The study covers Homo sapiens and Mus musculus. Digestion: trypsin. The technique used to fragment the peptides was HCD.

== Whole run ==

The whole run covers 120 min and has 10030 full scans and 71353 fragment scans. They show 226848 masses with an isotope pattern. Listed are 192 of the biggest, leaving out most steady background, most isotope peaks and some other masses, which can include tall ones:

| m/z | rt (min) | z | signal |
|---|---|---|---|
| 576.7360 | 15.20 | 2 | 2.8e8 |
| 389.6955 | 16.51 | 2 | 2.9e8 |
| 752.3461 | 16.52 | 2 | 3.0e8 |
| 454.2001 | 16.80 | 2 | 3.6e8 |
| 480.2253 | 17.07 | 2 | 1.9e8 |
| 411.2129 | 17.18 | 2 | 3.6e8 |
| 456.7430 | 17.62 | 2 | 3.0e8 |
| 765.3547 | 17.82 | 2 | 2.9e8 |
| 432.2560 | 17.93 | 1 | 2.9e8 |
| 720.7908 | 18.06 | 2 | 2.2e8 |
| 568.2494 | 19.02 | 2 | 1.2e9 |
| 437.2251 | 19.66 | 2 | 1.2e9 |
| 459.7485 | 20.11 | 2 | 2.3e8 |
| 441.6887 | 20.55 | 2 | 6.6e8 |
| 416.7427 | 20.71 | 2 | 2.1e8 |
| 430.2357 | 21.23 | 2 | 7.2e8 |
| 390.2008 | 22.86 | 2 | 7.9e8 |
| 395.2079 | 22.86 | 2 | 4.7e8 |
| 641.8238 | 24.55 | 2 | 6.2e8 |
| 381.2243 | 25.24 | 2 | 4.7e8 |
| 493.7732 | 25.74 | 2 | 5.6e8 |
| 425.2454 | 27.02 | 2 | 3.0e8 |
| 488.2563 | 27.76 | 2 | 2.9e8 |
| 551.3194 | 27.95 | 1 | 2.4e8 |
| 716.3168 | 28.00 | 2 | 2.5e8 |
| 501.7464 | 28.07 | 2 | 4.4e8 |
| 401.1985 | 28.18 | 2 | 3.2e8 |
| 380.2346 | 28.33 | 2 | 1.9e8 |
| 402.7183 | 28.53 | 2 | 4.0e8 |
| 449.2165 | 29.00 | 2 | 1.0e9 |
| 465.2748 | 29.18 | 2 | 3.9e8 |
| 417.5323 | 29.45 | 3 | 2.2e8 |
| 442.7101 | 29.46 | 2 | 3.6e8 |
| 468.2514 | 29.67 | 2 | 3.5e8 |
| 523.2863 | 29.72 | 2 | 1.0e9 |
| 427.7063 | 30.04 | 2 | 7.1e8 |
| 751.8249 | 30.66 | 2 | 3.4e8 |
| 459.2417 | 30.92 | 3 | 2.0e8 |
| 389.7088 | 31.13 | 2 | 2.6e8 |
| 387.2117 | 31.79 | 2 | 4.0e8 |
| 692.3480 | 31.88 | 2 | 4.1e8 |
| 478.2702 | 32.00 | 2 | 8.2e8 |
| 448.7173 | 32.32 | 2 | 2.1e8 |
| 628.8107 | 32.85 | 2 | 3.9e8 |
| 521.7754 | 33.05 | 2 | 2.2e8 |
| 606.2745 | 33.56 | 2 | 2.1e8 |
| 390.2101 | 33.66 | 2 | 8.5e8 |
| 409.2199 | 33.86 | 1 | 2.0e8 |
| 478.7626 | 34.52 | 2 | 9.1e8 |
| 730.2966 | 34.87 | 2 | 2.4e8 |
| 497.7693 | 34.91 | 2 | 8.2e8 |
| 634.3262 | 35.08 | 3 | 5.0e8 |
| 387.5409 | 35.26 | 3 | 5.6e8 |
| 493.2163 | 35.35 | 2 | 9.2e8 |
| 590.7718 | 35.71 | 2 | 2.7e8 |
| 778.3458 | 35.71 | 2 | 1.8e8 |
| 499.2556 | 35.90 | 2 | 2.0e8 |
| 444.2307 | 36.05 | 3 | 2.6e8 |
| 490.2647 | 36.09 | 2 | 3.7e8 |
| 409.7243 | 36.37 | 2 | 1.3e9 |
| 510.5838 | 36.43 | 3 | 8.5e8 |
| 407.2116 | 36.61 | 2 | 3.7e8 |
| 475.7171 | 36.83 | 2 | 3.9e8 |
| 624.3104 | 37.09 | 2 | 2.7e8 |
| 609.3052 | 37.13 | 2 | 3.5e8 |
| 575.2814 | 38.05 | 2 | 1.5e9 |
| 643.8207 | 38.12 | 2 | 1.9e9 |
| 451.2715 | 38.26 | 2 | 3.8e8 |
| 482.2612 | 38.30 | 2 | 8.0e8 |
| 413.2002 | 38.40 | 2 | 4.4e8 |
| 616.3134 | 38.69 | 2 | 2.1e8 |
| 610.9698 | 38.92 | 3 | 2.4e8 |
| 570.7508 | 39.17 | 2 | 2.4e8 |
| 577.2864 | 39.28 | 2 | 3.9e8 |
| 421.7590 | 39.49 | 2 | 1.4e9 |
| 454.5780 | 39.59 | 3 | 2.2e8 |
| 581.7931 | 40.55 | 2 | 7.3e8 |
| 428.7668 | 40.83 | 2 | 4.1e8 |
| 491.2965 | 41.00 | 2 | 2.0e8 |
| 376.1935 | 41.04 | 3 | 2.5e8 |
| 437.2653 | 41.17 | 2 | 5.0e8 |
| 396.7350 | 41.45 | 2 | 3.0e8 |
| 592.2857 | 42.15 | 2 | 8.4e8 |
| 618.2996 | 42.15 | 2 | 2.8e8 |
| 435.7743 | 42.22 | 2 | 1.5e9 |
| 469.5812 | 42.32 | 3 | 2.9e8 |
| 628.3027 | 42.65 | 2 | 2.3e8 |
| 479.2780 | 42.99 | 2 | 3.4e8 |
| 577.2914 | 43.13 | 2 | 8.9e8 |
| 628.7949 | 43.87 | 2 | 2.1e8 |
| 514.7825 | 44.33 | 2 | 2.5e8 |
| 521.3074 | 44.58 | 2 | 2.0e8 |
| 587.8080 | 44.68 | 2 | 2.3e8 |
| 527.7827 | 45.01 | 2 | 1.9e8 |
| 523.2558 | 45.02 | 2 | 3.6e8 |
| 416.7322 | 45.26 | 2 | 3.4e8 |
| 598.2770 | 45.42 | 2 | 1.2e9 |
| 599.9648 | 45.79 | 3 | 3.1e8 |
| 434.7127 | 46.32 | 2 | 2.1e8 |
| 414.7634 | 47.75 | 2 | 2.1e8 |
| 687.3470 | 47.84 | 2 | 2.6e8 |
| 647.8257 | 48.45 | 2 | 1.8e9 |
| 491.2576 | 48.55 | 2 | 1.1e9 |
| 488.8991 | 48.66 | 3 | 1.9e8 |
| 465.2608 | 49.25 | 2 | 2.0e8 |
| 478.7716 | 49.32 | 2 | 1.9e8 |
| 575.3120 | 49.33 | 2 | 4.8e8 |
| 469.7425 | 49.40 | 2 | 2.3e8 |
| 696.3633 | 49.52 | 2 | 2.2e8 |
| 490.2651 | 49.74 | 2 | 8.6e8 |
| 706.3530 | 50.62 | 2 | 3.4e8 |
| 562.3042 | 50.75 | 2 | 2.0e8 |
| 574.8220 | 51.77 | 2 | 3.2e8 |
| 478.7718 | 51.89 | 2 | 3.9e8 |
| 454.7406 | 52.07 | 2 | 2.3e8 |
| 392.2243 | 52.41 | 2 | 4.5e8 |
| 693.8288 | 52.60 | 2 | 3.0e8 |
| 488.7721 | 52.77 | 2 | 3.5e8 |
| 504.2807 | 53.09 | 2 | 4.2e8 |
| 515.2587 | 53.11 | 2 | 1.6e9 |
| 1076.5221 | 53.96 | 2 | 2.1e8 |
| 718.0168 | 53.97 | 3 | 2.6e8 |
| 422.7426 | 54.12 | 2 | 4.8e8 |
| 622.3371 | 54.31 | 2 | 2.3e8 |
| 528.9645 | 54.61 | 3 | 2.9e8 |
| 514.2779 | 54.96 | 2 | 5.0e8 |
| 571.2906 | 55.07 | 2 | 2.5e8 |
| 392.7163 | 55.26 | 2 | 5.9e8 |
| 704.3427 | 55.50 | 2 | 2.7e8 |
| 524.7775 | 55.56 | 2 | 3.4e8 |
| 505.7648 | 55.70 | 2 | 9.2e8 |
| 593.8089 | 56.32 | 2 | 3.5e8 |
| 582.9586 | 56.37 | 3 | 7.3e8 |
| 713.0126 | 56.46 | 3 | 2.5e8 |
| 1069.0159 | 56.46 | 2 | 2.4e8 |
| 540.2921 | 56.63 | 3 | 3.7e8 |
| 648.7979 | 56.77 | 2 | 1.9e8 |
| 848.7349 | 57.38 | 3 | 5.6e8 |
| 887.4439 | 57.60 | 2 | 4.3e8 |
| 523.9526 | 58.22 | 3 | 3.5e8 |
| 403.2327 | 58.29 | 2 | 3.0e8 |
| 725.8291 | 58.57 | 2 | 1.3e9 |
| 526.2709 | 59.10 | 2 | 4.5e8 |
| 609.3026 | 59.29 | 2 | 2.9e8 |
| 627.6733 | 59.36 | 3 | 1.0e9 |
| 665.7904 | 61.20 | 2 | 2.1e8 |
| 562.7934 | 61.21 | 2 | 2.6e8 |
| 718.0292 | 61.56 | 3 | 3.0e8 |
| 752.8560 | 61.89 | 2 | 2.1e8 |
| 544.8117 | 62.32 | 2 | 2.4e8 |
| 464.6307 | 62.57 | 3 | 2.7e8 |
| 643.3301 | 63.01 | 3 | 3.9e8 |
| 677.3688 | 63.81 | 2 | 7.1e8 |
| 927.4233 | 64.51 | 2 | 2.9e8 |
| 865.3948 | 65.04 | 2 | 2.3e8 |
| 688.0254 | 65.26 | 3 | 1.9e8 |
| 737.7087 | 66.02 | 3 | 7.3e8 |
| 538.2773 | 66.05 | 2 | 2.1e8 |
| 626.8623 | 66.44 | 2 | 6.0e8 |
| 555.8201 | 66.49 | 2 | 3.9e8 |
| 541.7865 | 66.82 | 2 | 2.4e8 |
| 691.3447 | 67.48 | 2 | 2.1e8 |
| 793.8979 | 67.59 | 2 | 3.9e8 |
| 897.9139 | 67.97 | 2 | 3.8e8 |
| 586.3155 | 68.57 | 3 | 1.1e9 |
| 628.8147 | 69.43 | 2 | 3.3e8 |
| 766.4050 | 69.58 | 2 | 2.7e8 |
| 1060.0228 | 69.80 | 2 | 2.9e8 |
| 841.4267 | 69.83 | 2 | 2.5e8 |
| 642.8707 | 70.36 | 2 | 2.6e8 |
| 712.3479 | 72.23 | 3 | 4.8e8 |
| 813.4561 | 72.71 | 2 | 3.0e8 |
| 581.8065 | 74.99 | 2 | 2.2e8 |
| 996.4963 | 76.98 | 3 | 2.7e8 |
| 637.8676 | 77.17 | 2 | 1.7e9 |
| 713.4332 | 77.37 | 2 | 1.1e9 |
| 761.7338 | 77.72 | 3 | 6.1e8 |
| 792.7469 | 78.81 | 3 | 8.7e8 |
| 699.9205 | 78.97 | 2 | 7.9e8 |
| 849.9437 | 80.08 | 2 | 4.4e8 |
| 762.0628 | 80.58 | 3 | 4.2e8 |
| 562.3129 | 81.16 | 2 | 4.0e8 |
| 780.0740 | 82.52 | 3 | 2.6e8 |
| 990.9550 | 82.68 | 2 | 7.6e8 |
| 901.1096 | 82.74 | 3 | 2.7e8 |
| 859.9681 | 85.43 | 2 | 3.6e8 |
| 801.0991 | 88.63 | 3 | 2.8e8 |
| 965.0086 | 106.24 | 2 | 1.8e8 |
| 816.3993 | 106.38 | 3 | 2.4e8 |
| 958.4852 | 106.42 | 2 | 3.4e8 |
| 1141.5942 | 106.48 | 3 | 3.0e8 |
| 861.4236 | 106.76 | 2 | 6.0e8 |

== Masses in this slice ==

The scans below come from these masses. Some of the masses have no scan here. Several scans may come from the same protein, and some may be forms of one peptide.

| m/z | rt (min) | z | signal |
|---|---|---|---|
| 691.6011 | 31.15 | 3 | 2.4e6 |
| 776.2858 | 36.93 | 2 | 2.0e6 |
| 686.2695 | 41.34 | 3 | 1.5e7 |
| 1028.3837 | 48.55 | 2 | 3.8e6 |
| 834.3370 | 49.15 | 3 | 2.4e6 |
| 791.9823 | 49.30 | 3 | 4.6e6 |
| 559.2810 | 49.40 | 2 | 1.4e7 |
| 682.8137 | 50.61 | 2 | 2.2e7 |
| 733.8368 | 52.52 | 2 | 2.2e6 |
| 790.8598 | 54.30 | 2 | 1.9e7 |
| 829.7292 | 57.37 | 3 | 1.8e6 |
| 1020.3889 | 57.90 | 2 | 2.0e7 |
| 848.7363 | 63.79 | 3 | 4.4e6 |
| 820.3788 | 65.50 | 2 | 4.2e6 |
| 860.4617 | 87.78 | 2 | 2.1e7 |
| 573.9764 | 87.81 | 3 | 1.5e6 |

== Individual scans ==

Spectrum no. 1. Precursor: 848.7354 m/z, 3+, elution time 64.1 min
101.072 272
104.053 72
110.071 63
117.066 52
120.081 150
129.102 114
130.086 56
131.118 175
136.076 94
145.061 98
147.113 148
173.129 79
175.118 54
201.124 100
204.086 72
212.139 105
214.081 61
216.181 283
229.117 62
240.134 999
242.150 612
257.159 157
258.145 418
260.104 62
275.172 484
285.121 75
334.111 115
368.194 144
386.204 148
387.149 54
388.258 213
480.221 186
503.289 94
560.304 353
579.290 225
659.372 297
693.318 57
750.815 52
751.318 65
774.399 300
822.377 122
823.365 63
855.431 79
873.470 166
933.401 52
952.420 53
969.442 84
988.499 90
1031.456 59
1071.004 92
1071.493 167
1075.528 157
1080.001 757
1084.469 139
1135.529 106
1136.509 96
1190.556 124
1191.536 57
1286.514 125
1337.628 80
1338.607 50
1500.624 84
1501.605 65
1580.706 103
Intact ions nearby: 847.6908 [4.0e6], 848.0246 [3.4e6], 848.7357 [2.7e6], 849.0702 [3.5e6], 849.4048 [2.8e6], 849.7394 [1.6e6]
First choice: GSLQPGTSHVNEFDSDVDVGDLQK
Posterior probability: 0.99
Runners-up: -
From: Pancreatic triacylglycerol lipase (Pnlip, Q6P8U6, Mus musculus)
Interpreted peaks:
101.072 272 imm(Q)
104.053 72 ?
110.071 63 imm(H)
117.066 52 a2
120.081 150 imm(F)
129.102 114 y1-H2O
130.086 56 y1-NH3
131.118 175 ?
136.076 94 ?
145.061 98 b2
147.113 148 y1
173.129 79 internal SL-CO
175.118 54 ?
201.124 100 internal SL
204.086 72 ?
212.139 105 ?
214.081 61 ?
216.181 283 ?
229.117 62 internal DL
240.134 999 b3-H2O
242.150 612 internal LQ
257.159 157 y2-H2O
258.145 418 b3
260.104 62 ?
275.172 484 y2
285.121 75 ?
334.111 115 ?
368.194 144 b4-H2O
386.204 148 b4
387.149 54 ?
388.258 213 y3
480.221 186 internal HVNE
503.289 94 y4
560.304 353 y5
579.290 225 internal PGTSHV
659.372 297 y6
693.318 57 ?
750.815 52 ?
751.318 65 ?
774.399 300 y7
822.377 122 ?
823.365 63 ?
855.431 79 ?
873.470 166 y8
933.401 52 ?
952.420 53 ?
969.442 84 ?
988.499 90 y9
1031.456 59 ?
1071.004 92 y20-H2O 2+
1071.493 167 y20-NH3 2+
1075.528 157 y10
1080.001 757 y20 2+
1084.469 139 ?
1135.529 106 b22 2+
1136.509 96 ?
1190.556 124 y11
1191.536 57 ?
1286.514 125 ?
1337.628 80 y12
1338.607 50 ?
1500.624 84 ?
1501.605 65 ?
1580.706 103 y14

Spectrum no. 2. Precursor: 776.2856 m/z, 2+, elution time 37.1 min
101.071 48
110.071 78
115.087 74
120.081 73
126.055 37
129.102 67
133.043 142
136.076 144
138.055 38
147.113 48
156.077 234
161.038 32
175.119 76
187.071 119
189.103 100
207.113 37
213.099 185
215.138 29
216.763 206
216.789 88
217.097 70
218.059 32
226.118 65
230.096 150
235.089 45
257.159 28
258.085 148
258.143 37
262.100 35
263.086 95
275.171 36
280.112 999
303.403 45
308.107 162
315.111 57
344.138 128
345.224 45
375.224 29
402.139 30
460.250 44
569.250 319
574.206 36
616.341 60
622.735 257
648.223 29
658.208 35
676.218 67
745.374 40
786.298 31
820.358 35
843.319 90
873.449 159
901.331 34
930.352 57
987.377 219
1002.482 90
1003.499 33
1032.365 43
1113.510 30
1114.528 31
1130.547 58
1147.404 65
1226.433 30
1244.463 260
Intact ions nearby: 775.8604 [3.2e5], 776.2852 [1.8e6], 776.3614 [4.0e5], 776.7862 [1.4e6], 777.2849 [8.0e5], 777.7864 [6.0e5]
First choice: C[Carbamidomethyl]FPC[Carbamidomethyl]GSGGC[Carbamidomethyl]PQMGH
Posterior probability: 0.99
Runners-up: -
From: Pancreatic triacylglycerol lipase (Pnlip, Q6P8U6, Mus musculus)
Interpreted peaks:
101.071 48 imm(Q)
110.071 78 imm(H)
115.087 74 ?
120.081 73 imm(F)
126.055 37 ?
129.102 67 ?
133.043 142 a1
136.076 144 ?
138.055 38 ?
147.113 48 ?
156.077 234 y1
161.038 32 ?
175.119 76 ?
187.071 119 ?
189.103 100 ?
207.113 37 ?
213.099 185 y2
215.138 29 ?
216.763 206 ?
216.789 88 ?
217.097 70 ?
218.059 32 internal C[Carbamidomethyl]G
226.118 65 internal PQ
230.096 150 ?
235.089 45 ?
257.159 28 ?
258.085 148 ?
258.143 37 ?
262.100 35 ?
263.086 95 ?
275.171 36 ?
280.112 999 a2
303.403 45 ?
308.107 162 b2
315.111 57 internal PC[Carbamidomethyl]G
344.138 128 y3
345.224 45 ?
375.224 29 ?
402.139 30 ?
460.250 44 ?
569.250 319 y5
574.206 36 y11 2+
616.341 60 ?
622.735 257 y12 2+
648.223 29 ?
658.208 35 ?
676.218 67 ?
745.374 40 ?
786.298 31 y7
820.358 35 ?
843.319 90 y8
873.449 159 ?
901.331 34 ?
930.352 57 y9
987.377 219 y10
1002.482 90 ?
1003.499 33 ?
1032.365 43 ?
1113.510 30 ?
1114.528 31 ?
1130.547 58 ?
1147.404 65 y11
1226.433 30 y12-H2O
1244.463 260 y12

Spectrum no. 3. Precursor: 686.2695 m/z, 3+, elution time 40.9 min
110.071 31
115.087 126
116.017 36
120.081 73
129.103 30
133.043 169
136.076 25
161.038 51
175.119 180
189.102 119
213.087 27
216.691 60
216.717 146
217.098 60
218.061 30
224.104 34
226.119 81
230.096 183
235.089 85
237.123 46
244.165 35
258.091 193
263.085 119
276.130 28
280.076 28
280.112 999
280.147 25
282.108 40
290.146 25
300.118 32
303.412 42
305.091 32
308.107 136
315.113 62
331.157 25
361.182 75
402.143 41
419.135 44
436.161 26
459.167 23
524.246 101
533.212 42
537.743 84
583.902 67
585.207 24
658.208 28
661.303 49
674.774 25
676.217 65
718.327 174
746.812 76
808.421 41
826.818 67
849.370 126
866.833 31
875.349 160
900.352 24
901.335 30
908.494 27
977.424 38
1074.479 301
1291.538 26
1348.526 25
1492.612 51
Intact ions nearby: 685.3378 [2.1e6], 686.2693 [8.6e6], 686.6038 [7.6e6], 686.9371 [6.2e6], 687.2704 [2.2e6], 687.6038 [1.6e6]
Against scan 2, this peptide measures about 505.23 Da heavier. Shared peaks include that scan's b2. Shifted by that mass: scan 2's y1 to 661.303 (y5 here), y2 to 718.327 (y6 here), y3 to 849.370 (y7 here), y5 to 1074.479 (y9 here), y7 to 1291.538 (y11 here).
First choice: C[Carbamidomethyl]FPC[Carbamidomethyl]GSGGC[Carbamidomethyl]PQMGHYADR
Posterior probability: 0.99
Runners-up: -
From: Pancreatic triacylglycerol lipase (Pnlip, Q6P8U6, Mus musculus)
Interpreted peaks:
110.071 31 imm(H)
115.087 126 ?
116.017 36 ?
120.081 73 imm(F)
129.103 30 ?
133.043 169 a1
136.076 25 imm(Y)
161.038 51 ?
175.119 180 y1
189.102 119 ?
213.087 27 ?
216.691 60 ?
216.717 146 ?
217.098 60 ?
218.061 30 internal C[Carbamidomethyl]G
224.104 34 ?
226.119 81 internal PQ
230.096 183 internal PC[Carbamidomethyl]-CO
235.089 85 ?
237.123 46 ?
244.165 35 ?
258.091 193 internal PC[Carbamidomethyl]
263.085 119 ?
276.130 28 ?
280.076 28 ?
280.112 999 a2
280.147 25 ?
282.108 40 ?
290.146 25 y2
300.118 32 ?
303.412 42 ?
305.091 32 internal C[Carbamidomethyl]GS
308.107 136 b2
315.113 62 internal PC[Carbamidomethyl]G
331.157 25 y5 2+
361.182 75 y3
402.143 41 internal PC[Carbamidomethyl]GS
419.135 44 ?
436.161 26 ?
459.167 23 internal PC[Carbamidomethyl]GSG
524.246 101 y4
533.212 42 ?
537.743 84 y9 2+
583.902 67 y16 3+
585.207 24 ?
658.208 28 ?
661.303 49 y5
674.774 25 y12 2+
676.217 65 ?
718.327 174 y6
746.812 76 y14 2+
808.421 41 ?
826.818 67 y15 2+
849.370 126 y7
866.833 31 y16-NH3 2+
875.349 160 y16 2+
900.352 24 ?
901.335 30 ?
908.494 27 ?
977.424 38 y8
1074.479 301 y9
1291.538 26 y11
1348.526 25 ?
1492.612 51 y14

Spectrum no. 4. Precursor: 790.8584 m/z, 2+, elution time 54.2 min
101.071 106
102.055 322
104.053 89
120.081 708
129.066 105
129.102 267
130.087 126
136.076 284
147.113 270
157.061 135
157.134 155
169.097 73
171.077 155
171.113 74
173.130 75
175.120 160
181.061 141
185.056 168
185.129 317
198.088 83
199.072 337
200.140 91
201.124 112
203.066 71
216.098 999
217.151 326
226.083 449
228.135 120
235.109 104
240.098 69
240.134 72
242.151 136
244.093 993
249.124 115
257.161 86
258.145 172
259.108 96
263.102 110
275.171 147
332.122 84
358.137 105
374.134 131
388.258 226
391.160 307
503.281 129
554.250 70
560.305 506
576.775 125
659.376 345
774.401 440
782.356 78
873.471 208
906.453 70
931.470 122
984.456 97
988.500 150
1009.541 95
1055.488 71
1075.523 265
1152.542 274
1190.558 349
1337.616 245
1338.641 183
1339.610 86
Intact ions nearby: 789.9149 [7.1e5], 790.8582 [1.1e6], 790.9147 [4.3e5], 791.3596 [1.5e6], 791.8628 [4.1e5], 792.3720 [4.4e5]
Compared with scan 1, the neutral mass is about 963.48 Da lighter. Recurring here: that scan's y5, y6, y7, y8, y9, y10, y11 and y12.
First choice: NEFDSDVDVGDLQK
Posterior probability: 0.99
Runners-up: -
From: Pancreatic triacylglycerol lipase (Pnlip, Q6P8U6, Mus musculus)
Interpreted peaks:
101.071 106 imm(Q)
102.055 322 imm(E)
104.053 89 ?
120.081 708 imm(F)
129.066 105 ?
129.102 267 y1-H2O
130.087 126 y1-NH3
136.076 284 ?
147.113 270 y1
157.061 135 ?
157.134 155 ?
169.097 73 ?
171.077 155 ?
171.113 74 ?
173.130 75 ?
175.120 160 ?
181.061 141 ?
185.056 168 internal DS-H2O
185.129 317 ?
198.088 83 ?
199.072 337 ?
200.140 91 ?
201.124 112 ?
203.066 71 internal DS
216.098 999 a2
217.151 326 ?
226.083 449 b2-H2O
228.135 120 ?
235.109 104 internal FD-CO
240.098 69 ?
240.134 72 ?
242.151 136 internal LQ
244.093 993 b2
249.124 115 ?
257.161 86 y2-H2O
258.145 172 y2-NH3
259.108 96 ?
263.102 110 internal FD
275.171 147 y2
332.122 84 ?
358.137 105 ?
374.134 131 b3-NH3
388.258 226 y3
391.160 307 b3
503.281 129 y4
554.250 70 ?
560.305 506 y5
576.775 125 ?
659.376 345 y6
774.401 440 y7
782.356 78 p-NH3 2+
873.471 208 y8
906.453 70 ?
931.470 122 ?
984.456 97 ?
988.500 150 y9
1009.541 95 ?
1055.488 71 ?
1075.523 265 y10
1152.542 274 ?
1190.558 349 y11
1337.616 245 y12
1338.641 183 ?
1339.610 86 ?

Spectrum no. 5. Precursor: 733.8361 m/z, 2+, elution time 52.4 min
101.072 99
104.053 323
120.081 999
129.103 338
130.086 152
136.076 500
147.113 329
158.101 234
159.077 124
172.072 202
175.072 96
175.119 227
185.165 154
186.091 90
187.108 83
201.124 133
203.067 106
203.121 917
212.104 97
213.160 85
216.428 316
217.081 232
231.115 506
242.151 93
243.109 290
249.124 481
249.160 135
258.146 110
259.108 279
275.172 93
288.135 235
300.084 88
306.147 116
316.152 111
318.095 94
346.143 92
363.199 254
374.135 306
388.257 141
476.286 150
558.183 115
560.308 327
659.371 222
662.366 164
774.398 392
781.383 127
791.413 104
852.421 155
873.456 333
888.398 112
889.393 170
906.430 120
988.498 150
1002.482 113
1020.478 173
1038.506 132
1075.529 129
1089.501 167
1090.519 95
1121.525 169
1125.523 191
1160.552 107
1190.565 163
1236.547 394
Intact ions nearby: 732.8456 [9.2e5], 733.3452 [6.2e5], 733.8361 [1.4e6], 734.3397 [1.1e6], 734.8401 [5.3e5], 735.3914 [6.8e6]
Against scan 4, this peptide measures about 114.04 Da lighter. Recurring here: that scan's y3, y5, y6, y7, y8, y9, y10 and y11.
First choice: EFDSDVDVGDLQK
Posterior probability: 0.99
Runners-up: -
From: Pancreatic triacylglycerol lipase (Pnlip, Q6P8U6, Mus musculus)
Interpreted peaks:
101.072 99 imm(Q)
104.053 323 ?
120.081 999 imm(F)
129.103 338 y1-H2O
130.086 152 y1-NH3
136.076 500 ?
147.113 329 y1
158.101 234 ?
159.077 124 ?
172.072 202 ?
175.072 96 ?
175.119 227 ?
185.165 154 ?
186.091 90 ?
187.108 83 ?
201.124 133 ?
203.067 106 ?
203.121 917 ?
212.104 97 ?
213.160 85 ?
216.428 316 ?
217.081 232 ?
231.115 506 ?
242.151 93 ?
243.109 290 ?
249.124 481 a2
249.160 135 ?
258.146 110 y2-NH3
259.108 279 b2-H2O
275.172 93 y2
288.135 235 ?
300.084 88 internal DSD-H2O
306.147 116 ?
316.152 111 ?
318.095 94 internal DSD
346.143 92 ?
363.199 254 ?
374.135 306 b3-H2O
388.257 141 y3
476.286 150 ?
558.183 115 ?
560.308 327 y5
659.371 222 y6
662.366 164 ?
774.398 392 y7
781.383 127 ?
791.413 104 ?
852.421 155 ?
873.456 333 y8
888.398 112 ?
889.393 170 ?
906.430 120 ?
988.498 150 y9
1002.482 113 ?
1020.478 173 ?
1038.506 132 ?
1075.529 129 y10
1089.501 167 ?
1090.519 95 ?
1121.525 169 ?
1125.523 191 ?
1160.552 107 ?
1190.565 163 y11
1236.547 394 ?

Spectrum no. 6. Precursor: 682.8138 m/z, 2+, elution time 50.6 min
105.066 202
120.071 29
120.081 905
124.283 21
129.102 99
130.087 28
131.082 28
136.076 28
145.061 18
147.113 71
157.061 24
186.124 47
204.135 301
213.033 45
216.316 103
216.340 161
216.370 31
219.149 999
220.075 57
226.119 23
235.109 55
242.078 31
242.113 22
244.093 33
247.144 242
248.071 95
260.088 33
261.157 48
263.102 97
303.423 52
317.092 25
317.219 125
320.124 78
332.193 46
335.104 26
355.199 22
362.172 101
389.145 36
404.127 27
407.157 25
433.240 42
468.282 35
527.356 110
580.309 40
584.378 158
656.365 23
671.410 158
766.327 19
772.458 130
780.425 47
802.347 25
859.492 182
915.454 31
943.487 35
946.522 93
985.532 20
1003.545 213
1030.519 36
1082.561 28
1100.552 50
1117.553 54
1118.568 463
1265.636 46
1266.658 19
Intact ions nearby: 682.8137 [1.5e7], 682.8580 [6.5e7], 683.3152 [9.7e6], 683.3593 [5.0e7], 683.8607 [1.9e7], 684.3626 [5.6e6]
First choice: SC[Carbamidomethyl]SSYSLFTANK
Posterior probability: 0.99
Runners-up: -
From: Pancreatic triacylglycerol lipase (Pnlip, Q6P8U6, Mus musculus)
Interpreted peaks:
105.066 202 ?
120.071 29 ?
120.081 905 imm(F)
124.283 21 ?
129.102 99 y1-H2O
130.087 28 y1-NH3
131.082 28 ?
136.076 28 imm(Y)
145.061 18 ?
147.113 71 y1
157.061 24 ?
186.124 47 ?
204.135 301 ?
213.033 45 ?
216.316 103 ?
216.340 161 ?
216.370 31 ?
219.149 999 ?
220.075 57 a2
226.119 23 ?
235.109 55 ?
242.078 31 ?
242.113 22 ?
244.093 33 ?
247.144 242 ?
248.071 95 b2
260.088 33 ?
261.157 48 y2
263.102 97 ?
303.423 52 ?
317.092 25 b3-H2O
317.219 125 ?
320.124 78 ?
332.193 46 y3
335.104 26 b3
355.199 22 ?
362.172 101 ?
389.145 36 ?
404.127 27 b4-H2O
407.157 25 ?
433.240 42 y4
468.282 35 ?
527.356 110 ?
580.309 40 y5
584.378 158 ?
656.365 23 ?
671.410 158 ?
766.327 19 ?
772.458 130 ?
780.425 47 y7
802.347 25 ?
859.492 182 ?
915.454 31 ?
943.487 35 y8
946.522 93 ?
985.532 20 ?
1003.545 213 ?
1030.519 36 y9
1082.561 28 ?
1100.552 50 ?
1117.553 54 y10
1118.568 463 ?
1265.636 46 ?
1266.658 19 ?

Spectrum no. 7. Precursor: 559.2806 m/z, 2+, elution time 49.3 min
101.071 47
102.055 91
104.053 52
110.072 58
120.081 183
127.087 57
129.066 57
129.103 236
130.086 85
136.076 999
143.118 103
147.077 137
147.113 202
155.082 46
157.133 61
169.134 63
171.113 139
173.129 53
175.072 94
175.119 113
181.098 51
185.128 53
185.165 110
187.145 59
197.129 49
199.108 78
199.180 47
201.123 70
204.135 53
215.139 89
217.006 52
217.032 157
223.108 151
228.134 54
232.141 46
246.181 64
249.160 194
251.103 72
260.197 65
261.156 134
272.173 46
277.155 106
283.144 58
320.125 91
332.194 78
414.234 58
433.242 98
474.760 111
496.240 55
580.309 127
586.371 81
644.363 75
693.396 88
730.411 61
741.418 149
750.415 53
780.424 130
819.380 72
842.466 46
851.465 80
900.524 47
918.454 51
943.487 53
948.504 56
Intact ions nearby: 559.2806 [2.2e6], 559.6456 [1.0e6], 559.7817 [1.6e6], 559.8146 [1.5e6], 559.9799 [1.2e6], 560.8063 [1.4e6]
Relative to scan 6, this peptide measures about 247.07 Da lighter. Recurring here: scan 6's y1, y2, y3, y4, y5, y7 and y8.
First choice: SSYSLFTANK
Posterior probability: 0.99
Runners-up: -
From: Pancreatic triacylglycerol lipase (Pnlip, Q6P8U6, Mus musculus)
Interpreted peaks:
101.071 47 ?
102.055 91 ?
104.053 52 ?
110.072 58 ?
120.081 183 imm(F)
127.087 57 ?
129.066 57 ?
129.103 236 y1-H2O
130.086 85 y1-NH3
136.076 999 imm(Y)
143.118 103 ?
147.077 137 a2
147.113 202 y1
155.082 46 ?
157.133 61 ?
169.134 63 ?
171.113 139 ?
173.129 53 ?
175.072 94 b2
175.119 113 ?
181.098 51 ?
185.128 53 ?
185.165 110 ?
187.145 59 ?
197.129 49 ?
199.108 78 ?
199.180 47 ?
201.123 70 ?
204.135 53 ?
215.139 89 ?
217.006 52 ?
217.032 157 ?
223.108 151 ?
228.134 54 ?
232.141 46 ?
246.181 64 ?
249.160 194 ?
251.103 72 ?
260.197 65 ?
261.156 134 y2
272.173 46 ?
277.155 106 ?
283.144 58 ?
320.125 91 b3-H2O
332.194 78 y3
414.234 58 ?
433.242 98 y4
474.760 111 ?
496.240 55 ?
580.309 127 y5
586.371 81 ?
644.363 75 ?
693.396 88 y6
730.411 61 ?
741.418 149 ?
750.415 53 ?
780.424 130 y7
819.380 72 ?
842.466 46 ?
851.465 80 ?
900.524 47 ?
918.454 51 ?
943.487 53 y8
948.504 56 ?

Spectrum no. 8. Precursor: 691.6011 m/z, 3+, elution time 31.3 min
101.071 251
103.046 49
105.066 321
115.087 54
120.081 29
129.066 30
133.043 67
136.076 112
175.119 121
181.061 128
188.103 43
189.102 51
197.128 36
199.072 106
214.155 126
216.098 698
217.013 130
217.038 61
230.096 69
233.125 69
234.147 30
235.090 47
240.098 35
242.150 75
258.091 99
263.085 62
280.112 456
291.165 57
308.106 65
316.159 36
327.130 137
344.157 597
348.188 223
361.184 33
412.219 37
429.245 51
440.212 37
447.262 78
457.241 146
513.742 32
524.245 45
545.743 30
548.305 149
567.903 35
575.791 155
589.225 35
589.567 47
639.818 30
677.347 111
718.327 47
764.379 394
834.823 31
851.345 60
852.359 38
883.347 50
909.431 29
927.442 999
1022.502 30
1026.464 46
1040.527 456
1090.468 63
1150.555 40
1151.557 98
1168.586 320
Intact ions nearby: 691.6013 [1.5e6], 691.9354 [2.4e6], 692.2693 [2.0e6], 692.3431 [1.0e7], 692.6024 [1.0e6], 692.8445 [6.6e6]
Compared with scan 3, this peptide measures about 15.99 Da heavier. Recurring here: that scan's b2, y1, y3, y4 and y6. Shifted by that mass, divided by the ion's charge: scan 3's y9 to 1090.468, y9 2+ to 545.743, y15 2+ to 834.823, y16 2+ to 883.347.
First choice: C[Carbamidomethyl]FPC[Carbamidomethyl]GSGGC[Carbamidomethyl]PQM[Oxidation]GHYADR
Posterior probability: 0.90
Runners-up: -
From: Pancreatic triacylglycerol lipase (Pnlip, Q6P8U6, Mus musculus)
Interpreted peaks:
101.071 251 imm(Q)
103.046 49 ?
105.066 321 ?
115.087 54 ?
120.081 29 imm(F)
129.066 30 ?
133.043 67 a1
136.076 112 imm(Y)
175.119 121 y1
181.061 128 ?
188.103 43 ?
189.102 51 ?
197.128 36 ?
199.072 106 ?
214.155 126 ?
216.098 698 ?
217.013 130 ?
217.038 61 ?
230.096 69 ?
233.125 69 ?
234.147 30 ?
235.090 47 ?
240.098 35 ?
242.150 75 ?
258.091 99 ?
263.085 62 ?
280.112 456 a2
291.165 57 ?
308.106 65 b2
316.159 36 ?
327.130 137 ?
344.157 597 y3-NH3
348.188 223 ?
361.184 33 y3
412.219 37 ?
429.245 51 ?
440.212 37 ?
447.262 78 ?
457.241 146 ?
513.742 32 y9-CH4SO 2+
524.245 45 y4
545.743 30 y9 2+
548.305 149 ?
567.903 35 ?
575.791 155 ?
589.225 35 ?
589.567 47 ?
639.818 30 ?
677.347 111 ?
718.327 47 y6
764.379 394 ?
834.823 31 y15 2+
851.345 60 y16-CH4SO 2+
852.359 38 ?
883.347 50 y16 2+
909.431 29 ?
927.442 999 ?
1022.502 30 ?
1026.464 46 ?
1040.527 456 ?
1090.468 63 y9
1150.555 40 ?
1151.557 98 ?
1168.586 320 ?

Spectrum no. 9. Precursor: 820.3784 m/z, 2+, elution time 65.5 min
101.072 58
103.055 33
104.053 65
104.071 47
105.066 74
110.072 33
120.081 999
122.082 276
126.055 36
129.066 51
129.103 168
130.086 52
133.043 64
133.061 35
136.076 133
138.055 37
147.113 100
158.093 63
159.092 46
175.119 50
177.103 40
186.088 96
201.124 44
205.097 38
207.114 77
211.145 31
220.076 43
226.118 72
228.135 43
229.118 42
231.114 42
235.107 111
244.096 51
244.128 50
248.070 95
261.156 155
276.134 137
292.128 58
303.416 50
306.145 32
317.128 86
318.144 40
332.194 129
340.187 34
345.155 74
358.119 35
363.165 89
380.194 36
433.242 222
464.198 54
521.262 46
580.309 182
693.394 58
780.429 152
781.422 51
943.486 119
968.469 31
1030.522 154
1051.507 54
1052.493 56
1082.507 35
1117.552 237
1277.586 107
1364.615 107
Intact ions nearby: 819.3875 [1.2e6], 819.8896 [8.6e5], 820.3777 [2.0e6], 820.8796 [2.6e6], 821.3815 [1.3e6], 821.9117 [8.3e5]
Compared with scan 6, this peptide measures about 275.13 Da heavier. Recurring here: scan 6's y2, y3, y4, y5, y7, y8, y9 and y10.
First choice: AGFSC[Carbamidomethyl]SSYSLFTANK
Posterior probability: 0.99
Runners-up: -
From: Pancreatic triacylglycerol lipase (Pnlip, Q6P8U6, Mus musculus)
Interpreted peaks:
101.072 58 a2
103.055 33 ?
104.053 65 ?
104.071 47 ?
105.066 74 ?
110.072 33 ?
120.081 999 imm(F)
122.082 276 ?
126.055 36 ?
129.066 51 b2
129.103 168 y1-H2O
130.086 52 y1-NH3
133.043 64 imm(C(cam))
133.061 35 ?
136.076 133 imm(Y)
138.055 37 ?
147.113 100 y1
158.093 63 internal AN-CO
159.092 46 ?
175.119 50 ?
177.103 40 internal GF-CO
186.088 96 internal AN
201.124 44 internal SL
205.097 38 internal GF
207.114 77 internal FS-CO
211.145 31 ?
220.076 43 internal SC[Carbamidomethyl]-CO
226.118 72 ?
228.135 43 ?
229.118 42 ?
231.114 42 ?
235.107 111 internal FS
244.096 51 ?
244.128 50 y2-NH3
248.070 95 internal SC[Carbamidomethyl]
261.156 155 y2
276.134 137 b3
292.128 58 internal GFS
303.416 50 ?
306.145 32 ?
317.128 86 ?
318.144 40 ?
332.194 129 y3
340.187 34 ?
345.155 74 b4-H2O
358.119 35 ?
363.165 89 b4
380.194 36 ?
433.242 222 y4
464.198 54 ?
521.262 46 ?
580.309 182 y5
693.394 58 y6
780.429 152 y7
781.422 51 ?
943.486 119 y8
968.469 31 ?
1030.522 154 y9
1051.507 54 ?
1052.493 56 ?
1082.507 35 ?
1117.552 237 y10
1277.586 107 y11
1364.615 107 y12

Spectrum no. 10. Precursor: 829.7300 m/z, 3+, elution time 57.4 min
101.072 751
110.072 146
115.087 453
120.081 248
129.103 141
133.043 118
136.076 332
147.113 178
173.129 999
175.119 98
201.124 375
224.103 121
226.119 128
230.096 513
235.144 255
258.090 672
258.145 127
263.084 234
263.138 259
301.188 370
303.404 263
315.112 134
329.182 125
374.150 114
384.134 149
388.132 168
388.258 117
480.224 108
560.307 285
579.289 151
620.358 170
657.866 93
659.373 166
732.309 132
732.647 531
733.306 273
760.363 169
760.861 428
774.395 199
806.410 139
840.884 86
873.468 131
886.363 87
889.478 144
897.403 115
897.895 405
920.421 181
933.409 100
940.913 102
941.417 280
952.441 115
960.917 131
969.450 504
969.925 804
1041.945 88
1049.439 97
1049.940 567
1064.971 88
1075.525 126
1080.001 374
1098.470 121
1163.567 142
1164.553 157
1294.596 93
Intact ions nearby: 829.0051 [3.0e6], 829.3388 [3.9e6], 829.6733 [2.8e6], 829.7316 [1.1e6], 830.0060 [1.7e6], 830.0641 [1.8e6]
Against scan 1, this peptide measures about 57.02 Da lighter. The peaks in common include scan 1's y1, y3, y5, y6, y7, y8, y10 and y20 2+. Moved by the same mass: scan 1's b3 to 201.124 (b2 here), b4 to 329.182 (b3 here).
First choice: SLQPGTSHVNEFDSDVDVGDLQK
Posterior probability: 0.90
Runners-up: -
From: Pancreatic triacylglycerol lipase (Pnlip, Q6P8U6, Mus musculus)
Interpreted peaks:
101.072 751 imm(Q)
110.072 146 imm(H)
115.087 453 ?
120.081 248 imm(F)
129.103 141 y1-H2O
133.043 118 ?
136.076 332 ?
147.113 178 y1
173.129 999 a2
175.119 98 ?
201.124 375 b2
224.103 121 ?
226.119 128 ?
230.096 513 ?
235.144 255 ?
258.090 672 ?
258.145 127 y2-NH3
263.084 234 ?
263.138 259 ?
301.188 370 a3
303.404 263 ?
315.112 134 ?
329.182 125 b3
374.150 114 ?
384.134 149 ?
388.132 168 ?
388.258 117 y3
480.224 108 internal HVNE
560.307 285 y5
579.289 151 internal PGTSHV
620.358 170 ?
657.866 93 ?
659.373 166 y6
732.309 132 ?
732.647 531 ?
733.306 273 ?
760.363 169 ?
760.861 428 ?
774.395 199 y7
806.410 139 ?
840.884 86 ?
873.468 131 y8
886.363 87 ?
889.478 144 ?
897.403 115 ?
897.895 405 ?
920.421 181 ?
933.409 100 ?
940.913 102 ?
941.417 280 ?
952.441 115 y17 2+
960.917 131 ?
969.450 504 ?
969.925 804 ?
1041.945 88 b20-NH3 2+
1049.439 97 ?
1049.940 567 ?
1064.971 88 ?
1075.525 126 y10
1080.001 374 y20 2+
1098.470 121 ?
1163.567 142 ?
1164.553 157 ?
1294.596 93 ?

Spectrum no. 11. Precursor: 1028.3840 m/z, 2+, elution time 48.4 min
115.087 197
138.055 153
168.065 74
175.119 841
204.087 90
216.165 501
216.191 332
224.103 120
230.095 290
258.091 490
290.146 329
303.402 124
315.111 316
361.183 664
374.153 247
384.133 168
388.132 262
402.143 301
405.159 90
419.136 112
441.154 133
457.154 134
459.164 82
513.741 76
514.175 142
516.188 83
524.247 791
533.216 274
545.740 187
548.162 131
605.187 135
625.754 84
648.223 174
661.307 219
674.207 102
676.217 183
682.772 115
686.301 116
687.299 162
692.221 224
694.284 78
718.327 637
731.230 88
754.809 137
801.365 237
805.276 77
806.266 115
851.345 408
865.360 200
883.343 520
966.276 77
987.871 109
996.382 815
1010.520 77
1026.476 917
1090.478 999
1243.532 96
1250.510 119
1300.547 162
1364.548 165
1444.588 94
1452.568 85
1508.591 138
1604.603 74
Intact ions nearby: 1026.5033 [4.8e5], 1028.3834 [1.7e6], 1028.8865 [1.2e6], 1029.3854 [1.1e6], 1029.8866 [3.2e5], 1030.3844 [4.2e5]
Compared with scan 8, the neutral mass is about 17.03 Da lighter. Shared peaks include scan 8's y1, y3, y4, y6, y9, y9 2+ and y16 2+.
First choice: C[Pyro-carbamidomethyl]FPC[Carbamidomethyl]GSGGC[Carbamidomethyl]PQM[Oxidation]GHYADR
Posterior probability: 0.75
Runners-up: -
From: Pancreatic triacylglycerol lipase (Pnlip, Q6P8U6, Mus musculus), if the peptide is right
Interpreted peaks:
115.087 197 ?
138.055 153 ?
168.065 74 ?
175.119 841 y1
204.087 90 ?
216.165 501 ?
216.191 332 ?
224.103 120 ?
230.095 290 internal PC[Carbamidomethyl]-CO
258.091 490 internal PC[Carbamidomethyl]
290.146 329 y2
303.402 124 ?
315.111 316 internal PC[Carbamidomethyl]G
361.183 664 y3
374.153 247 ?
384.133 168 ?
388.132 262 b3
402.143 301 internal PC[Carbamidomethyl]GS
405.159 90 internal FPC[Carbamidomethyl]
419.136 112 ?
441.154 133 ?
457.154 134 ?
459.164 82 internal PC[Carbamidomethyl]GSG
513.741 76 y9-CH4SO 2+
514.175 142 ?
516.188 83 internal PC[Carbamidomethyl]GSGG
524.247 791 y4
533.216 274 ?
545.740 187 y9 2+
548.162 131 b4
605.187 135 b5
625.754 84 y10 2+
648.223 174 ?
661.307 219 y5
674.207 102 b6-H2O
676.217 183 ?
682.772 115 y12 2+
686.301 116 ?
687.299 162 ?
692.221 224 b6
694.284 78 ?
718.327 637 y6
731.230 88 b7-H2O
754.809 137 y14 2+
801.365 237 y7-CH4SO
805.276 77 ?
806.266 115 b8
851.345 408 y16-CH4SO 2+
865.360 200 y7
883.343 520 y16 2+
966.276 77 b9
987.871 109 ?
996.382 815 p-CH4SO 2+
1010.520 77 ?
1026.476 917 y9-CH4SO
1090.478 999 y9
1243.532 96 y11-CH4SO
1250.510 119 y10
1300.547 162 y12-CH4SO
1364.548 165 y12
1444.588 94 ?
1452.568 85 ?
1508.591 138 y14
1604.603 74 ?

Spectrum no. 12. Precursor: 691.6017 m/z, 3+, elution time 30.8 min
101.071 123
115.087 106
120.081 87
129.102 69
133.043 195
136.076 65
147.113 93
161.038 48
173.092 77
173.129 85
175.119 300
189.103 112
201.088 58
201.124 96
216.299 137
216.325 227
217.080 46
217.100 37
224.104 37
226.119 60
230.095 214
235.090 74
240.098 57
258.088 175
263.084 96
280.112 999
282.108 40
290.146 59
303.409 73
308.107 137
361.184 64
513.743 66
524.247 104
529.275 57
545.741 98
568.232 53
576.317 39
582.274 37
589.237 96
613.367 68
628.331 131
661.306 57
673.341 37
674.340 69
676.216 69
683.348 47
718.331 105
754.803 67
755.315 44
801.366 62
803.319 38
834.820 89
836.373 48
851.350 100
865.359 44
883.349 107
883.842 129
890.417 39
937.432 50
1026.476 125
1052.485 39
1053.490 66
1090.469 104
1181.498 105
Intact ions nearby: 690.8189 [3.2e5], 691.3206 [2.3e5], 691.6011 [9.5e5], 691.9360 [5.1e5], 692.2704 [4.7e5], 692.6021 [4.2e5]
Same precursor as scan 8. The peaks in common include scan 8's y1, y3, y4, y6, y9, y9 2+, y15 2+ and y16 2+.
First choice: C[Carbamidomethyl]FPC[Carbamidomethyl]GSGGC[Carbamidomethyl]PQM[Oxidation]GHYADR
Posterior probability: 0.99
Runners-up: -
From: Pancreatic triacylglycerol lipase (Pnlip, Q6P8U6, Mus musculus)
Interpreted peaks:
101.071 123 imm(Q)
115.087 106 ?
120.081 87 imm(F)
129.102 69 ?
133.043 195 a1
136.076 65 imm(Y)
147.113 93 ?
161.038 48 ?
173.092 77 ?
173.129 85 ?
175.119 300 y1
189.103 112 ?
201.088 58 ?
201.124 96 ?
216.299 137 ?
216.325 227 ?
217.080 46 ?
217.100 37 ?
224.104 37 ?
226.119 60 internal PQ
230.095 214 ?
235.090 74 ?
240.098 57 ?
258.088 175 ?
263.084 96 ?
280.112 999 a2
282.108 40 ?
290.146 59 y2
303.409 73 ?
308.107 137 b2
361.184 64 y3
513.743 66 y9-CH4SO 2+
524.247 104 y4
529.275 57 ?
545.741 98 y9 2+
568.232 53 ?
576.317 39 ?
582.274 37 ?
589.237 96 y16 3+
613.367 68 ?
628.331 131 ?
661.306 57 y5
673.341 37 ?
674.340 69 ?
676.216 69 ?
683.348 47 ?
718.331 105 y6
754.803 67 y14 2+
755.315 44 ?
801.366 62 y7-CH4SO
803.319 38 ?
834.820 89 y15 2+
836.373 48 ?
851.350 100 y16-CH4SO 2+
865.359 44 y7
883.349 107 y16 2+
883.842 129 ?
890.417 39 ?
937.432 50 ?
1026.476 125 y9-CH4SO
1052.485 39 ?
1053.490 66 ?
1090.469 104 y9
1181.498 105 ?

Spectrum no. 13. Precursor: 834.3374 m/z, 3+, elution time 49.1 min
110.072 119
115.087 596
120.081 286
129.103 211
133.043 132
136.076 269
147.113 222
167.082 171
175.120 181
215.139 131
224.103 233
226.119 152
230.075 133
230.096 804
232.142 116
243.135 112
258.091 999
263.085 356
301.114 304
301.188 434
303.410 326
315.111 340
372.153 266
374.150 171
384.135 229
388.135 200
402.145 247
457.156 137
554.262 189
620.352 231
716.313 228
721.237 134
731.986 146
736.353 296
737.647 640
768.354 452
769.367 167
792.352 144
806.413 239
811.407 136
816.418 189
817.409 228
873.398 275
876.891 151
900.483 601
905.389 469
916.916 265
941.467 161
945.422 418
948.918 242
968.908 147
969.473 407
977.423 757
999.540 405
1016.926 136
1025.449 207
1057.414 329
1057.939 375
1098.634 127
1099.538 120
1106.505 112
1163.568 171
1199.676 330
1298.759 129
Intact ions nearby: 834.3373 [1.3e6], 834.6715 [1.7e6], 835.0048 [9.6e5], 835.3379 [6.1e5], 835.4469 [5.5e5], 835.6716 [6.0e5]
First choice: no reliable match

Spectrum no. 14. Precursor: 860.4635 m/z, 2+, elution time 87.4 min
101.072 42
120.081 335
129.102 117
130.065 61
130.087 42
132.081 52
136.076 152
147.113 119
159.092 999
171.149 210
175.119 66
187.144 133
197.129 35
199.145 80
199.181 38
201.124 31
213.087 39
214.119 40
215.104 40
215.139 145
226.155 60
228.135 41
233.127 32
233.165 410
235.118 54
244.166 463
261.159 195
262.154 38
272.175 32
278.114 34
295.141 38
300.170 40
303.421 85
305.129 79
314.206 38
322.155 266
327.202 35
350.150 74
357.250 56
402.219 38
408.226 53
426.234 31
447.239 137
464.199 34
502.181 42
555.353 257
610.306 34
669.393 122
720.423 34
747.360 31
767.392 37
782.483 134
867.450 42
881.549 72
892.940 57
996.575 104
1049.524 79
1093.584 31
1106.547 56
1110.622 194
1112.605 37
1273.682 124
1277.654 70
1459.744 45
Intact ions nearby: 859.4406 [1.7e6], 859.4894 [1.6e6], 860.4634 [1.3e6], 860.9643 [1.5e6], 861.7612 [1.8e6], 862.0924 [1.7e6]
First choice: FIWYNN[Deamidated]VINPTLPK
Posterior probability: 0.98
Runners-up: -
From: Pancreatic triacylglycerol lipase (Pnlip, Q6P8U6, Mus musculus)
Interpreted peaks:
101.072 42 ?
120.081 335 imm(F)
129.102 117 y1-H2O
130.065 61 ?
130.087 42 y1-NH3
132.081 52 ?
136.076 152 imm(Y)
147.113 119 y1
159.092 999 imm(W)
171.149 210 ?
175.119 66 ?
187.144 133 internal TL-CO
197.129 35 internal TL-H2O
199.145 80 ?
199.181 38 ?
201.124 31 ?
213.087 39 ?
214.119 40 ?
215.104 40 internal N[Deamidated]V
215.139 145 internal TL
226.155 60 y2-H2O
228.135 41 internal IN
233.127 32 ?
233.165 410 a2
235.118 54 ?
244.166 463 y2
261.159 195 b2
262.154 38 ?
272.175 32 internal IW-CO
278.114 34 internal YN
295.141 38 ?
300.170 40 internal IW
303.421 85 ?
305.129 79 ?
314.206 38 ?
322.155 266 internal WY-CO
327.202 35 internal VIN
350.150 74 internal WY
357.250 56 y3
402.219 38 ?
408.226 53 ?
426.234 31 internal INPT
447.239 137 b3
464.199 34 ?
502.181 42 ?
555.353 257 y5
610.306 34 b4
669.393 122 y6
720.423 34 ?
747.360 31 ?
767.392 37 ?
782.483 134 y7
867.450 42 ?
881.549 72 y8
892.940 57 ?
996.575 104 y9
1049.524 79 ?
1093.584 31 y10-NH3
1106.547 56 ?
1110.622 194 y10
1112.605 37 ?
1273.682 124 y11
1277.654 70 ?
1459.744 45 y12

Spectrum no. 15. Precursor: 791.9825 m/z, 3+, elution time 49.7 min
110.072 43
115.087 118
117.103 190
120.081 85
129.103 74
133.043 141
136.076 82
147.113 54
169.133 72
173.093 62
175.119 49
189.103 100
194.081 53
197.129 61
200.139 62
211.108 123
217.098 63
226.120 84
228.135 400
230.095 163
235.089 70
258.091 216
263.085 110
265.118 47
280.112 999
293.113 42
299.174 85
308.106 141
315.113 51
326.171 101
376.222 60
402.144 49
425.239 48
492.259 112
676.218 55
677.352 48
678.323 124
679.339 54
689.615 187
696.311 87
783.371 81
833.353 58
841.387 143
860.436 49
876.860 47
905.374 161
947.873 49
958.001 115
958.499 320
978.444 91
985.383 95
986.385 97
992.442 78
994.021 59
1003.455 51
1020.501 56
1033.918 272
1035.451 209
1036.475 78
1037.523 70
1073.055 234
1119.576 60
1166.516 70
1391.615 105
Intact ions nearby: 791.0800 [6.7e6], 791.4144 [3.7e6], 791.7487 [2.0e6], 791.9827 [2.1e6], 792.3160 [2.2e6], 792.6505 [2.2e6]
Relative to scan 3, this peptide measures about 317.14 Da heavier. Recurring here: scan 3's b2. Shifted by that mass: that scan's y1 to 492.259 (y4 here), y3 to 678.323 (y6 here), y4 to 841.387 (y7 here), y5 to 978.444 (y8 here), y6 to 1035.451 (y9 here).
First choice: C[Carbamidomethyl]FPC[Carbamidomethyl]GSGGC[Carbamidomethyl]PQMGHYADRYPG
Posterior probability: 0.99
Runners-up: -
From: Pancreatic triacylglycerol lipase (Pnlip, Q6P8U6, Mus musculus)
Interpreted peaks:
110.072 43 imm(H)
115.087 118 ?
117.103 190 ?
120.081 85 imm(F)
129.103 74 ?
133.043 141 a1
136.076 82 imm(Y)
147.113 54 ?
169.133 72 ?
173.093 62 y2
175.119 49 ?
189.103 100 ?
194.081 53 ?
197.129 61 ?
200.139 62 ?
211.108 123 ?
217.098 63 ?
226.120 84 internal PQ
228.135 400 ?
230.095 163 internal PC[Carbamidomethyl]-CO
235.089 70 ?
258.091 216 internal PC[Carbamidomethyl]
263.085 110 ?
265.118 47 ?
280.112 999 a2
293.113 42 ?
299.174 85 ?
308.106 141 b2
315.113 51 internal PC[Carbamidomethyl]G
326.171 101 ?
376.222 60 ?
402.144 49 internal PC[Carbamidomethyl]GS
425.239 48 ?
492.259 112 y4
676.218 55 ?
677.352 48 ?
678.323 124 y6
679.339 54 ?
689.615 187 y19 3+
696.311 87 y12 2+
783.371 81 ?
833.353 58 y15 2+
841.387 143 y7
860.436 49 ?
876.860 47 y16 2+
905.374 161 y17 2+
947.873 49 ?
958.001 115 ?
958.499 320 ?
978.444 91 y8
985.383 95 y18 2+
986.385 97 ?
992.442 78 ?
994.021 59 ?
1003.455 51 ?
1020.501 56 ?
1033.918 272 y19 2+
1035.451 209 y9
1036.475 78 ?
1037.523 70 ?
1073.055 234 ?
1119.576 60 ?
1166.516 70 y10
1391.615 105 y12

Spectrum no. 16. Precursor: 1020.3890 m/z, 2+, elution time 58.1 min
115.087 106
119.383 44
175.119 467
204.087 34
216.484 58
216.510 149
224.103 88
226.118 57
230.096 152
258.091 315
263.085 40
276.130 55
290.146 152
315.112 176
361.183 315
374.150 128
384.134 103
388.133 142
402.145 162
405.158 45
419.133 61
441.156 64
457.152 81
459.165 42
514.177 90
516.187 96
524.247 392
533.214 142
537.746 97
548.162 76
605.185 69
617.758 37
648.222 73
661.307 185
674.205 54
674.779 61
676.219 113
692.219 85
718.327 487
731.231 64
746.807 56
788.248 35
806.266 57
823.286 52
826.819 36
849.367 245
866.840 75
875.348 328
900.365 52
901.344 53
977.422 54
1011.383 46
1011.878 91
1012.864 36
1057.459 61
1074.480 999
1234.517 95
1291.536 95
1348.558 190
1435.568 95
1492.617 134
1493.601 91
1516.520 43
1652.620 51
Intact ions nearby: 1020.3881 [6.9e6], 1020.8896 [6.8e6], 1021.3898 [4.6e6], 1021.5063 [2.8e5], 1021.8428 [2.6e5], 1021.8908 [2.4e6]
Relative to scan 3, this peptide measures about 17.02 Da lighter. The peaks in common include that scan's y9, y9 2+, y11, y12 2+, y14, y14 2+, y15 2+ and y16 2+.
First choice: C[Pyro-carbamidomethyl]FPC[Carbamidomethyl]GSGGC[Carbamidomethyl]PQMGHYADR
Posterior probability: 0.75
Runners-up: -
From: Pancreatic triacylglycerol lipase (Pnlip, Q6P8U6, Mus musculus), if the peptide is right
Interpreted peaks:
115.087 106 ?
119.383 44 ?
175.119 467 y1
204.087 34 ?
216.484 58 ?
216.510 149 ?
224.103 88 ?
226.118 57 internal PQ
230.096 152 internal PC[Carbamidomethyl]-CO
258.091 315 internal PC[Carbamidomethyl]
263.085 40 a2
276.130 55 ?
290.146 152 y2
315.112 176 internal PC[Carbamidomethyl]G
361.183 315 y3
374.150 128 ?
384.134 103 ?
388.133 142 b3
402.145 162 internal PC[Carbamidomethyl]GS
405.158 45 internal FPC[Carbamidomethyl]
419.133 61 ?
441.156 64 ?
457.152 81 ?
459.165 42 internal PC[Carbamidomethyl]GSG
514.177 90 ?
516.187 96 internal PC[Carbamidomethyl]GSGG
524.247 392 y4
533.214 142 ?
537.746 97 y9 2+
548.162 76 b4
605.185 69 b5
617.758 37 y10 2+
648.222 73 ?
661.307 185 y5
674.205 54 b6-H2O
674.779 61 y12 2+
676.219 113 ?
692.219 85 b6
718.327 487 y6
731.231 64 b7-H2O
746.807 56 y14 2+
788.248 35 b8-H2O
806.266 57 b8
823.286 52 ?
826.819 36 y15 2+
849.367 245 y7
866.840 75 y16-NH3 2+
875.348 328 y16 2+
900.365 52 ?
901.344 53 ?
977.422 54 y8
1011.383 46 p-H2O 2+
1011.878 91 p-NH3 2+
1012.864 36 ?
1057.459 61 y9-NH3
1074.480 999 y9
1234.517 95 y10
1291.536 95 y11
1348.558 190 y12
1435.568 95 y13
1492.617 134 y14
1493.601 91 ?
1516.520 43 b14
1652.620 51 y15

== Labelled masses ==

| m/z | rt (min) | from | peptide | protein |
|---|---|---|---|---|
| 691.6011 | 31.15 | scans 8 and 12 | C[Carbamidomethyl]FPC[Carbamidomethyl]GSGGC[Carbamidomethyl]PQM[Oxidation]GHYADR | Pnlip |
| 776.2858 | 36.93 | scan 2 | C[Carbamidomethyl]FPC[Carbamidomethyl]GSGGC[Carbamidomethyl]PQMGH | Pnlip |
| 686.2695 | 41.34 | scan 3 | C[Carbamidomethyl]FPC[Carbamidomethyl]GSGGC[Carbamidomethyl]PQMGHYADR | Pnlip |
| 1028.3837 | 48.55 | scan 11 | C[Pyro-carbamidomethyl]FPC[Carbamidomethyl]GSGGC[Carbamidomethyl]PQM[Oxidation]GHYADR (uncertain) | Pnlip, if the peptide is right |
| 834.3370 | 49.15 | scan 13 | no label | - |
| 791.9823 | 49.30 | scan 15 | C[Carbamidomethyl]FPC[Carbamidomethyl]GSGGC[Carbamidomethyl]PQMGHYADRYPG | Pnlip |
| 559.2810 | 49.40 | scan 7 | SSYSLFTANK | Pnlip |
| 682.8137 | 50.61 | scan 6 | SC[Carbamidomethyl]SSYSLFTANK | Pnlip |
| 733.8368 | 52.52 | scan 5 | EFDSDVDVGDLQK | Pnlip |
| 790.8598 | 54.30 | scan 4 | NEFDSDVDVGDLQK | Pnlip |
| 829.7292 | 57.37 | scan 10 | SLQPGTSHVNEFDSDVDVGDLQK | Pnlip |
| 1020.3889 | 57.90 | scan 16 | C[Pyro-carbamidomethyl]FPC[Carbamidomethyl]GSGGC[Carbamidomethyl]PQMGHYADR (uncertain) | Pnlip, if the peptide is right |
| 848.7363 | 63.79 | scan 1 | GSLQPGTSHVNEFDSDVDVGDLQK | Pnlip |
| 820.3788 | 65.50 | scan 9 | AGFSC[Carbamidomethyl]SSYSLFTANK | Pnlip |
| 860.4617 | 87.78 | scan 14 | FIWYNN[Deamidated]VINPTLPK | Pnlip |
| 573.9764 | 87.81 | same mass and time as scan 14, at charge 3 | FIWYNN[Deamidated]VINPTLPK | Pnlip |

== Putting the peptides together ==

- Scans 1, 2, 3, 4, 5, 6, 7, 8, 9, 10, 12, 14 and 15: 11 peptides of Pancreatic triacylglycerol lipase (Pnlip, Q6P8U6, Mus musculus). These scans cover residues 298-333, 391-414 and 417-430 of its 465 residues. Scans 11 and 16 may belong here too.